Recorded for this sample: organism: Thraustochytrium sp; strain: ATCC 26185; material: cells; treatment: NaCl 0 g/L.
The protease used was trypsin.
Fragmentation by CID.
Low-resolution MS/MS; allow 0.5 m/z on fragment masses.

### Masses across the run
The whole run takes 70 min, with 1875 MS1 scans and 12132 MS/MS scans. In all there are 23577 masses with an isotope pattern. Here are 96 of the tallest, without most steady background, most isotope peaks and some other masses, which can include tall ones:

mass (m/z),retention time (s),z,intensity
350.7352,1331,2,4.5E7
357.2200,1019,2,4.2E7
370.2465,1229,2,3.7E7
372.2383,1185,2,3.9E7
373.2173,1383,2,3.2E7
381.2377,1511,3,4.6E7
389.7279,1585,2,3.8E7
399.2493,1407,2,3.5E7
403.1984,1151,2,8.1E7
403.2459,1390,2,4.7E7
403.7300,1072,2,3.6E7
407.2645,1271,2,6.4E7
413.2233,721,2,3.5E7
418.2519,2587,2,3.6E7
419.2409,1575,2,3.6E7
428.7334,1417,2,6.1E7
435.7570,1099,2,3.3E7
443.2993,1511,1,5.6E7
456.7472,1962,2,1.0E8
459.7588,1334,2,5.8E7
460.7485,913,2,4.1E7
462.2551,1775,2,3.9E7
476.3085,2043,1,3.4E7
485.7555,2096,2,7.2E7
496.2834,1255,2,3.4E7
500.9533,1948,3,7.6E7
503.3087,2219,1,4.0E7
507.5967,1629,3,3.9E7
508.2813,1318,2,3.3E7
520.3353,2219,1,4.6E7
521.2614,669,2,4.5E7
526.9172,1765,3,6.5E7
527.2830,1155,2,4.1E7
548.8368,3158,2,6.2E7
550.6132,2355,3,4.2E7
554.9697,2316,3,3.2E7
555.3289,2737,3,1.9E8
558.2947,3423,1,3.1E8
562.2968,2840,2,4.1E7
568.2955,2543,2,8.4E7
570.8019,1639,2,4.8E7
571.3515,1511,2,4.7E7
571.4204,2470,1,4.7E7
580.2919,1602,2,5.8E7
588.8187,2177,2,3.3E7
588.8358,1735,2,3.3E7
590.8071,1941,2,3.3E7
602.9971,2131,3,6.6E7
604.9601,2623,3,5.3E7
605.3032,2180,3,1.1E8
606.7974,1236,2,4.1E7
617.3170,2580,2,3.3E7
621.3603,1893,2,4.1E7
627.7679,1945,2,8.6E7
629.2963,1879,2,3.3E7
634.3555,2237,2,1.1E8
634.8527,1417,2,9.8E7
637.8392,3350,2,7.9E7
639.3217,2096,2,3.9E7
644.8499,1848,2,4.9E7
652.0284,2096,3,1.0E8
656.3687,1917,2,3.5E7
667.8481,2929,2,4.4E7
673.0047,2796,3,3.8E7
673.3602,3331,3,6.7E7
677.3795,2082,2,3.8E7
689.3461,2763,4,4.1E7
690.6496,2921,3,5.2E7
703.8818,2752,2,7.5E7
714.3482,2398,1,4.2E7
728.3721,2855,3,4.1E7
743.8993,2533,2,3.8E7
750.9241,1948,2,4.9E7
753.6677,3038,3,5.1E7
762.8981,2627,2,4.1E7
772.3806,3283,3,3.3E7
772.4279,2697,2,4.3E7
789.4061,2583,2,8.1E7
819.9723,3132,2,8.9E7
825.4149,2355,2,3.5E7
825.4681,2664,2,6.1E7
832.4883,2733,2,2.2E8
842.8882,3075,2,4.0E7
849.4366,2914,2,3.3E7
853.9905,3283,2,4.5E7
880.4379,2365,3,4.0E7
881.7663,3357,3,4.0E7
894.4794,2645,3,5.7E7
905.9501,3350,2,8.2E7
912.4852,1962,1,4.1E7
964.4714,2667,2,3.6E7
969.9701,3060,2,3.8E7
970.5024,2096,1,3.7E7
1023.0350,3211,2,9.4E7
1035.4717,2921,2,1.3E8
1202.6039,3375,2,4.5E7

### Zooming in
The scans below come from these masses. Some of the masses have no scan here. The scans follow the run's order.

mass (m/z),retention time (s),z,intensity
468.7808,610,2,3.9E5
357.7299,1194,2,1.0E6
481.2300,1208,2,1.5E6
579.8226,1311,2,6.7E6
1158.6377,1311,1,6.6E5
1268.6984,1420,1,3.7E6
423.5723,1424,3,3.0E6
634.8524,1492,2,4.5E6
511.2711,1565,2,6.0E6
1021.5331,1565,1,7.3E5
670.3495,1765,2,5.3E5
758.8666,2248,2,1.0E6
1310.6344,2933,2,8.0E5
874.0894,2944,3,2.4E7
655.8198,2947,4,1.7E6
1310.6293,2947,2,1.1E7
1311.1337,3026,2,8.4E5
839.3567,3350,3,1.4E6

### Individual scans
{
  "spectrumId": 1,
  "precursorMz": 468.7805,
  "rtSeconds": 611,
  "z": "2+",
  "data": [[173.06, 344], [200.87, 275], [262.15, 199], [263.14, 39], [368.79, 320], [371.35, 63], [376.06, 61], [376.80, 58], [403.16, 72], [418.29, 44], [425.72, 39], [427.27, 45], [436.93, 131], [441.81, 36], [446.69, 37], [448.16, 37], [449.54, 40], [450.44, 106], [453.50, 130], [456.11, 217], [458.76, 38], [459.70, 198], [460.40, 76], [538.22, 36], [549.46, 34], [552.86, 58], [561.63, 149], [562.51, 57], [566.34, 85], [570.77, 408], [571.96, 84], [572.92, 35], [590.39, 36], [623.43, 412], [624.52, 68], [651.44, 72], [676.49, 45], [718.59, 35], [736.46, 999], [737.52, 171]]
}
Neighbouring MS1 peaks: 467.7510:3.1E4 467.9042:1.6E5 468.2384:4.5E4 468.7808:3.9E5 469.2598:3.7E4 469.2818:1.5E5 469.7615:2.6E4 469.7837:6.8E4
Explained peaks: 403.16 [y(4)], 566.34 [y(5) +Y], 623.43 [y(6) +G], 736.46 [y(7) +I], 368.79 [y(7)++], 418.29 [y(8)++ +V], 200.87 [b(2) +TV], 371.35 [b(4) +IG], 549.46 [y(5)-NH3], 173.06 [a(2)], 459.70 [precursor-H2O++], 624.52 [y(6) isotope], 737.52 [y(7) isotope]
Assignment: TVIGYGAKK
Certainty: near certain

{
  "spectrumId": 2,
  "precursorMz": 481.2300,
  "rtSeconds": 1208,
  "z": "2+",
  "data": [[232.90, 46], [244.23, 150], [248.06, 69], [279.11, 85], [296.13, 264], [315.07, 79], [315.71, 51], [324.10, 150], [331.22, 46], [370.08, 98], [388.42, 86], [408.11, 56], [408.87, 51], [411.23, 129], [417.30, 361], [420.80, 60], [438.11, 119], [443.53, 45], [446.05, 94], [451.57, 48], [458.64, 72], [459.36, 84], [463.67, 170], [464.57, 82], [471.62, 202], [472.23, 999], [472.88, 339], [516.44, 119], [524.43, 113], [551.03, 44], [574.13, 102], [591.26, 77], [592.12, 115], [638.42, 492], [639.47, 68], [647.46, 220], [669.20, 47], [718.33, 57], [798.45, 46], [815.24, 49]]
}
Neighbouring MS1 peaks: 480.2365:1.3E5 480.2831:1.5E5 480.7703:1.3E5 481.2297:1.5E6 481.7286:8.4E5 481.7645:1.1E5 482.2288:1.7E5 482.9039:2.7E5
Explained peaks: 248.06 [y(2) +TK], 411.23 [y(3) +Y], 524.43 [y(4) +L], 638.42 [y(5) +N], 324.10 [b(2) +C[Carbamidomethyl]Y], 438.11 [b(3) +N], 815.24 [b(6) +LYT], 798.45 [b(6)-NH3], 296.13 [a(2)], 472.23 [precursor-H2O++], 639.47 [y(5) isotope]
Assignment: C[Carbamidomethyl]YNLYTK
Certainty: near certain

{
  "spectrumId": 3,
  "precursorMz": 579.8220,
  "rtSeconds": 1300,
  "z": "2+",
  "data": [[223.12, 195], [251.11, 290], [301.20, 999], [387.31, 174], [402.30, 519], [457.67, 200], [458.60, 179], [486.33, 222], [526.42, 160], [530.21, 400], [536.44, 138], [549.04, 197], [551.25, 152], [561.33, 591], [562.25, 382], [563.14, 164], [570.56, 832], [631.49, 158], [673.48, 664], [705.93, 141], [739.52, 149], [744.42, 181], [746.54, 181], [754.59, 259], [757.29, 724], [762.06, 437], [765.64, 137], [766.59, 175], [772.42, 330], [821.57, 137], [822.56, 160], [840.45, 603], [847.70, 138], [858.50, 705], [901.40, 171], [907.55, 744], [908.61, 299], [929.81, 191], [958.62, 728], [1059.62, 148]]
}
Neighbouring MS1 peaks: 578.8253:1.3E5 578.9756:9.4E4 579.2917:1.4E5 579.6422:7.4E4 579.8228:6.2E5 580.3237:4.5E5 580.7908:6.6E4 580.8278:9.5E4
Explained peaks: 301.20 [y(3) +PGK], 402.30 [y(4) +T], 673.48 [y(7) +TGL], 772.42 [y(8) +V], 901.40 [y(9) +E], 958.62 [y(10) +G], 1059.62 [y(11) +T], 530.21 [y(11)++], 387.31 [b(4)], 486.33 [b(5) +V], 858.50 [b(9)], 754.59 [y(8)-H2O], 739.52 [b(8)-H2O], 840.45 [b(9)-H2O], 570.56 [precursor-H2O++]
Assignment: VTGEVTGLTPGK
Certainty: near certain

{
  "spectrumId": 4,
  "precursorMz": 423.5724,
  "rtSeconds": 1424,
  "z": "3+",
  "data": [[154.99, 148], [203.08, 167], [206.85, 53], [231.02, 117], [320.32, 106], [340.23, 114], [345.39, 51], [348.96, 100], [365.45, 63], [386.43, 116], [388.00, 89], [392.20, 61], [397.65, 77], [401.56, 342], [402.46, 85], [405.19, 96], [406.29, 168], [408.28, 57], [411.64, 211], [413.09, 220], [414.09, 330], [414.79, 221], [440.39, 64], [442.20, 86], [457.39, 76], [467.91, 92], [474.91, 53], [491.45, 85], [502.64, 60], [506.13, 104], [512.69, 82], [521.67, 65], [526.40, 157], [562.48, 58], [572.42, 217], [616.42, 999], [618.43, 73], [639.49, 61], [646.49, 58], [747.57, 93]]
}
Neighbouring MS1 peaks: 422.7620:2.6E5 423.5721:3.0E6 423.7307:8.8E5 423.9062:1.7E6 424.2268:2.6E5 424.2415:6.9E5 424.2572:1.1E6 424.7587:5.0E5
Explained peaks: 386.43 [y(3) +NPR], 457.39 [y(4) +A], 572.42 [y(5) +D], 401.56 [y(7)++ +TQ], 521.67 [y(9)++ +IQ], 340.23 [b(3) +LII], 442.20 [b(8)++], 392.20 [y(7)-H2O++]
Assignment: LIIQTQDANPR
Certainty: near certain

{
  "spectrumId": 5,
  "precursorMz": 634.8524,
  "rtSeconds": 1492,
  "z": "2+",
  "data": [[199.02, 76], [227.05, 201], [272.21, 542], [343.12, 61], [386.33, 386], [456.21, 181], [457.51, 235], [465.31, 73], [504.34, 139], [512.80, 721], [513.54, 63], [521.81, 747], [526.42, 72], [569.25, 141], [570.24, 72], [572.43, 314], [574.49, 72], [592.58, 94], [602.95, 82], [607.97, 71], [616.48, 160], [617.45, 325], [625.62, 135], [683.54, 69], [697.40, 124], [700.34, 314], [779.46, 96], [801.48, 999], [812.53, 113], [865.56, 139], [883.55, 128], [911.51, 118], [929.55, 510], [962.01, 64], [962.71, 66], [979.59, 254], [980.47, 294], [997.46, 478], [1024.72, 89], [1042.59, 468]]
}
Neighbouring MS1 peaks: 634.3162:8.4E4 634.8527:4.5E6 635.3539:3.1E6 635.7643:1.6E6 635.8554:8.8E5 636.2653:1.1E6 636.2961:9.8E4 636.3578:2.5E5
Same neutral mass as scan 4, in a different charge state. Recurring here: that scan's y(3), y(4), y(5) and y(9)++.
Explained peaks: 272.21 [y(2) +PR], 386.33 [y(3) +N], 457.51 [y(4) +A], 572.43 [y(5) +D], 700.34 [y(6) +Q], 801.48 [y(7) +T], 929.55 [y(8) +Q], 465.31 [y(8)++], 1042.59 [y(9) +I], 521.81 [y(9)++], 227.05 [b(2) +LI], 569.25 [b(5) +IQT], 697.40 [b(6) +Q], 812.53 [b(7) +D], 883.55 [b(8) +A], 997.46 [b(9) +N], 683.54 [y(6)-NH3], 911.51 [y(8)-H2O], 1024.72 [y(9)-H2O], 865.56 [b(8)-H2O], 979.59 [b(9)-H2O], 980.47 [b(9)-NH3], 199.02 [a(2)]
Assignment: LIIQTQDANPR
Certainty: near certain

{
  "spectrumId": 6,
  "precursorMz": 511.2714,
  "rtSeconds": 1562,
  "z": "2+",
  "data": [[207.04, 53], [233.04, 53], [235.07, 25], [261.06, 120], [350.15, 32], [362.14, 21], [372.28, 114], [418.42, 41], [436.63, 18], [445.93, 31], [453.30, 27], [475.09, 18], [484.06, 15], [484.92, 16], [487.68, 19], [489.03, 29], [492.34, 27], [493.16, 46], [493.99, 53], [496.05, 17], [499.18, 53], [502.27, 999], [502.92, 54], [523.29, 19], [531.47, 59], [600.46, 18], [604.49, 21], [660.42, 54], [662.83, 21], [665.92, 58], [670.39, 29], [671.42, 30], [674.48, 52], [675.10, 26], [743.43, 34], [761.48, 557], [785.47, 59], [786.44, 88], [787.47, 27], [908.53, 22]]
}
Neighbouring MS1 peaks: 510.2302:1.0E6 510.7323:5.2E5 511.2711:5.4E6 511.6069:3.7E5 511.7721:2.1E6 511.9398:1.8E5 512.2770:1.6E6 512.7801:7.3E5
Explained peaks: 418.42 [y(3) +NER], 531.47 [y(4) +L], 660.42 [y(5) +E], 761.48 [y(6) +T], 908.53 [y(7) +F], 261.06 [b(2) +IF], 362.14 [b(3) +T], 604.49 [b(5) +EL], 743.43 [y(6)-H2O], 372.28 [y(6)-H2O++], 502.27 [precursor-H2O++]
Assignment: IFTELNER
Certainty: near certain

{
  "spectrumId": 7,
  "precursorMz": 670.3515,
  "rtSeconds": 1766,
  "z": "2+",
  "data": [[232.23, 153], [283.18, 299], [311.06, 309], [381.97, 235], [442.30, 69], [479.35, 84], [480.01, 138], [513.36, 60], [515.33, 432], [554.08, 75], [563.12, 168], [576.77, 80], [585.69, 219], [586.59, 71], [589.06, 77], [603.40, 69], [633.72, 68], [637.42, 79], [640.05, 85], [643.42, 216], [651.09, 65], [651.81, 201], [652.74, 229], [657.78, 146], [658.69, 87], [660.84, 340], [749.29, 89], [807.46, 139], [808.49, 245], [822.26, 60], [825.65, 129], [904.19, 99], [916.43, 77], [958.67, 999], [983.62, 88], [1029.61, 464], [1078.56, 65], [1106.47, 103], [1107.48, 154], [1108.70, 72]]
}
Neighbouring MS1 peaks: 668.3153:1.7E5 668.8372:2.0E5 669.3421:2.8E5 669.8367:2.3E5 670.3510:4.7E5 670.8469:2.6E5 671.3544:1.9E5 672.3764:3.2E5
Explained peaks: 958.67 [y(9)], 480.01 [y(9)++], 1029.61 [y(10) +A], 515.33 [y(10)++], 589.06 [y(11)++ +F], 311.06 [b(2) +YF], 381.97 [b(3) +A], 479.35 [b(4) +P], 637.42 [b(6) +TG], 283.18 [a(2)]
Assignment: YFAPTGVQTEVK
Certainty: likely

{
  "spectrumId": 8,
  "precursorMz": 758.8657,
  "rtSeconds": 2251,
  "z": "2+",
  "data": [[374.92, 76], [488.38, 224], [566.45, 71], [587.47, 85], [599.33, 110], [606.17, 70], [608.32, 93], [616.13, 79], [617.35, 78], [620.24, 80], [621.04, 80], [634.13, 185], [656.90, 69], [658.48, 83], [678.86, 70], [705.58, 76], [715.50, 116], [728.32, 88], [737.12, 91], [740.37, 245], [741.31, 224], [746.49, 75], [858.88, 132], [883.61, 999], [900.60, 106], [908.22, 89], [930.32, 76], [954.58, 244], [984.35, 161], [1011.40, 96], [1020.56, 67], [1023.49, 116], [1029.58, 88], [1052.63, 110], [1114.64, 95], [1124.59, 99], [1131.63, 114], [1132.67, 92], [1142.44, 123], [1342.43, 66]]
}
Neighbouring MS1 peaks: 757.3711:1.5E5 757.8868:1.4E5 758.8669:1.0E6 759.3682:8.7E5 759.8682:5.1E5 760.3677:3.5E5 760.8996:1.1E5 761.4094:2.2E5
Explained peaks: 488.38 [y(4)], 587.47 [y(5) +V], 658.48 [y(6) +A], 883.61 [y(8) +PQ], 954.58 [y(9) +A], 1114.64 [y(10) +C[Carbamidomethyl]], 608.32 [y(11)++ +T], 634.13 [b(5)], 930.32 [b(8) +PQA], 1029.58 [b(9) +V], 1142.44 [b(10) +I], 1342.43 [b(12) +EA], 656.90 [y(12)-H2O++], 616.13 [b(5)-H2O], 1011.40 [b(9)-H2O], 1124.59 [b(10)-H2O], 606.17 [a(5)]
Assignment: WDTC[Carbamidomethyl]APQAVIEAR
Certainty: near certain

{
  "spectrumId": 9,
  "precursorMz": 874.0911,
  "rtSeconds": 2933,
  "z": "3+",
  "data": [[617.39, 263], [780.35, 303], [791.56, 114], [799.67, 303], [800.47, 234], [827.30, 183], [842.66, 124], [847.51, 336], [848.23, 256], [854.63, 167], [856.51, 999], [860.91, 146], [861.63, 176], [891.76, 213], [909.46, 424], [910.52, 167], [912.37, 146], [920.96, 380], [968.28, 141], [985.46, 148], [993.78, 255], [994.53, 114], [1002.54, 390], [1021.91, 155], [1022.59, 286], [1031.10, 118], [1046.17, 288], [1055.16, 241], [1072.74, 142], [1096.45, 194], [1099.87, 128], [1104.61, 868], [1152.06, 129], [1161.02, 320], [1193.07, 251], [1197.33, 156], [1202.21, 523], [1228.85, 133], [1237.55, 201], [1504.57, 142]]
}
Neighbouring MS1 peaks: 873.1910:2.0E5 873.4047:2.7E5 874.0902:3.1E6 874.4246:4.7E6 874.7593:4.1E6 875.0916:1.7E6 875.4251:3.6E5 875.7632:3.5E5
Explained peaks: 617.39 [y(6)], 780.35 [y(7) +Y], 909.46 [y(8) +E], 1022.59 [y(9) +I], 861.63 [y(15)++], 1055.16 [y(18)++ +C[Carbamidomethyl]NI], 1104.61 [y(19)++ +V], 1161.02 [y(20)++ +I], 799.67 [b(14)++], 856.51 [b(15)++ +I], 920.96 [b(16)++ +E], 1002.54 [b(17)++ +Y], 1031.10 [b(18)++ +G], 1202.21 [b(21)++ +TLQ], 1237.55 [b(22)++ +A], 1046.17 [y(18)-H2O++], 847.51 [b(15)-H2O++], 1072.74 [b(19)-H2O++], 1193.07 [b(21)-H2O++], 1228.85 [b(22)-H2O++], 910.52 [y(8) isotope]
Assignment: NNAIVC[Carbamidomethyl]NIGHFDNEIEYGTLQAK
Certainty: near certain

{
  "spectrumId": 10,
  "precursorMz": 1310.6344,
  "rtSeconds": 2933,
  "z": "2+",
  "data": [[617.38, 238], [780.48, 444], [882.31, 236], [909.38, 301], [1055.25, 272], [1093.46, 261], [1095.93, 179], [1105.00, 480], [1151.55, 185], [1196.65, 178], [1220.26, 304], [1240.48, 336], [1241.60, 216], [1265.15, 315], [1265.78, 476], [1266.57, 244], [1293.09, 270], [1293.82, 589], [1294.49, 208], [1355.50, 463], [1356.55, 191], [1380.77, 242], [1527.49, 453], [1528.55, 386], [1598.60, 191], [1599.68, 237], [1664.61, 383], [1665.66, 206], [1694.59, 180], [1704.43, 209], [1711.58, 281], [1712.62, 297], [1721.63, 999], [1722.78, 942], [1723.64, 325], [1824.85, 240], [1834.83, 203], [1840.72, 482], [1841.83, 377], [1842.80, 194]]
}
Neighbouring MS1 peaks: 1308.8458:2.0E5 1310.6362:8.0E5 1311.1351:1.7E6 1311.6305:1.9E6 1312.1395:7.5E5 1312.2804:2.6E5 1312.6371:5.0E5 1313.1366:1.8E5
The same neutral mass as scan 9, at another charge and at about the same time. Shared peaks include scan 9's y(6), y(7), y(8), y(18)++ and y(19)++.
Explained peaks: 617.38 [y(6)], 780.48 [y(7) +Y], 909.38 [y(8) +E], 1151.55 [y(10) +EI], 1265.78 [y(11) +N], 1380.77 [y(12) +D], 1527.49 [y(13) +F], 1664.61 [y(14) +H], 1721.63 [y(15) +G], 1834.83 [y(16) +I], 1055.25 [y(18)++ +C[Carbamidomethyl]N], 1105.00 [y(19)++ +V], 1196.65 [y(21)++ +AI], 1093.46 [b(10)], 1240.48 [b(11) +F], 1355.50 [b(12) +D], 1598.60 [b(14) +NE], 1711.58 [b(15) +I], 1840.72 [b(16) +E], 882.31 [b(8)-NH3], 1694.59 [b(15)-NH3], 1241.60 [b(11) isotope], 1356.55 [b(12) isotope], 1528.55 [y(13) isotope], 1599.68 [b(14) isotope], 1665.66 [y(14) isotope], 1712.62 [b(15) isotope], 1722.78 [y(15) isotope], 1841.83 [b(16) isotope]
Assignment: NNAIVC[Carbamidomethyl]NIGHFDNEIEYGTLQAK
Certainty: near certain

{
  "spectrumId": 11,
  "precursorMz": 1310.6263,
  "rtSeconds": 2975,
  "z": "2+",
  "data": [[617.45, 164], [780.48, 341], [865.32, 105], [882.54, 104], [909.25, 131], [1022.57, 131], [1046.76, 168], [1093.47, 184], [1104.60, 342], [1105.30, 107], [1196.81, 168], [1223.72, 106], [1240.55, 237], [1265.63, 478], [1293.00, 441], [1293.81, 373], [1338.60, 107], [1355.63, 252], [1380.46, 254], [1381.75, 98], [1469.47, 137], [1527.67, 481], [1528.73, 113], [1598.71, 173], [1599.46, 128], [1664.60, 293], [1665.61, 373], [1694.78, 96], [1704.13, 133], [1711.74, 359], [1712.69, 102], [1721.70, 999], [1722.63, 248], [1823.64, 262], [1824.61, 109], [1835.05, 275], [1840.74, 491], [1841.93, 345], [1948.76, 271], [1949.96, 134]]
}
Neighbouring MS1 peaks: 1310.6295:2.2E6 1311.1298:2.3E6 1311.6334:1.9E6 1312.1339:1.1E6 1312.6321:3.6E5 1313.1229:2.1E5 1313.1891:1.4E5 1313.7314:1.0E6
The same neutral mass as scan 9, in a different charge state. The peaks in common include that scan's y(6), y(7), y(8), y(9) and y(19)++.
Explained peaks: 617.45 [y(6)], 780.48 [y(7) +Y], 909.25 [y(8) +E], 1022.57 [y(9) +I], 1265.63 [y(11) +NE], 1380.46 [y(12) +D], 1527.67 [y(13) +F], 1664.60 [y(14) +H], 1721.70 [y(15) +G], 1835.05 [y(16) +I], 1948.76 [y(17) +N], 1104.60 [y(19)++ +VC[Carbamidomethyl]], 1196.81 [y(21)++ +AI], 1093.47 [b(10)], 1240.55 [b(11) +F], 1355.63 [b(12) +D], 1469.47 [b(13) +N], 1598.71 [b(14) +E], 1711.74 [b(15) +I], 1840.74 [b(16) +E], 882.54 [b(8)-NH3], 1338.60 [b(12)-NH3], 1694.78 [b(15)-NH3], 1823.64 [b(16)-NH3], 1528.73 [y(13) isotope], 1665.61 [y(14) isotope], 1712.69 [b(15) isotope], 1722.63 [y(15) isotope], 1824.61 [b(16)-NH3 isotope], 1841.93 [b(16) isotope]
Assignment: NNAIVC[Carbamidomethyl]NIGHFDNEIEYGTLQAK
Certainty: near certain

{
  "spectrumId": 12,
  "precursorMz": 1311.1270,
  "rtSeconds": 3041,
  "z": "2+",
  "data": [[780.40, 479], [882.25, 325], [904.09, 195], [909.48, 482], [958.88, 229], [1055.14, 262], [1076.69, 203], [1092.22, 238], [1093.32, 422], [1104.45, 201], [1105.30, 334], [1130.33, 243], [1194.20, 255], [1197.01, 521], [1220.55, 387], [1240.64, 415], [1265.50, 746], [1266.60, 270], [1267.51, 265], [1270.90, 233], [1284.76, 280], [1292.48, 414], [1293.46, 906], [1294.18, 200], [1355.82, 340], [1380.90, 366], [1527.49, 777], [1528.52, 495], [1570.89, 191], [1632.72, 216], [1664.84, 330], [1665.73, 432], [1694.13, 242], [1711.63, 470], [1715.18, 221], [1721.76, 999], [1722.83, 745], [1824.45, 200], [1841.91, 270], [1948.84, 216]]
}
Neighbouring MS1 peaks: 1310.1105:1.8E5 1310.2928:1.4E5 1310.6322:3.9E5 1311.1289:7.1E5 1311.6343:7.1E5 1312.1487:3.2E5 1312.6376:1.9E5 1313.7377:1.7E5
Explained peaks: 780.40 [y(7)], 909.48 [y(8) +E], 1265.50 [y(11) +NEI], 1380.90 [y(12) +D], 1527.49 [y(13) +F], 1664.84 [y(14) +H], 1721.76 [y(15) +G], 1948.84 [y(17) +NI], 1055.14 [y(18)++ +C[Carbamidomethyl]], 1104.45 [y(19)++ +V], 1197.01 [y(21)++ +AI], 1093.32 [b(10)], 1240.64 [b(11) +F], 1355.82 [b(12) +D], 1711.63 [b(15) +NEI], 882.25 [b(8)-NH3], 1076.69 [b(10)-NH3], 1266.60 [y(11) isotope], 1528.52 [y(13) isotope], 1722.83 [y(15) isotope]
Assignment: NNAIVC[Carbamidomethyl]NIGHFDNEIEYGTLQAK at M+1
Certainty: very likely

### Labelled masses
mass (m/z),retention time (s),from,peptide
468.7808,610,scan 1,TVIGYGAKK
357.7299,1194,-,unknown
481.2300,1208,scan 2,C[Carbamidomethyl]YNLYTK
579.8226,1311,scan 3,VTGEVTGLTPGK
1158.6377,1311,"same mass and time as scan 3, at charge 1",VTGEVTGLTPGK
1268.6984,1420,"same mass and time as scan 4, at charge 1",LIIQTQDANPR
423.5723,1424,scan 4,LIIQTQDANPR
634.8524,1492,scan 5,LIIQTQDANPR
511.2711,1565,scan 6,IFTELNER
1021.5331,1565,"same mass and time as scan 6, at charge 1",IFTELNER
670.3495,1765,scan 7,YFAPTGVQTEVK (uncertain)
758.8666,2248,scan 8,WDTC[Carbamidomethyl]APQAVIEAR
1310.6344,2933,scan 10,NNAIVC[Carbamidomethyl]NIGHFDNEIEYGTLQAK
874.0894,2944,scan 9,NNAIVC[Carbamidomethyl]NIGHFDNEIEYGTLQAK
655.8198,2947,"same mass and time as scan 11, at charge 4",NNAIVC[Carbamidomethyl]NIGHFDNEIEYGTLQAK
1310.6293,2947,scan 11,NNAIVC[Carbamidomethyl]NIGHFDNEIEYGTLQAK
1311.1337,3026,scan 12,NNAIVC[Carbamidomethyl]NIGHFDNEIEYGTLQAK at M+1
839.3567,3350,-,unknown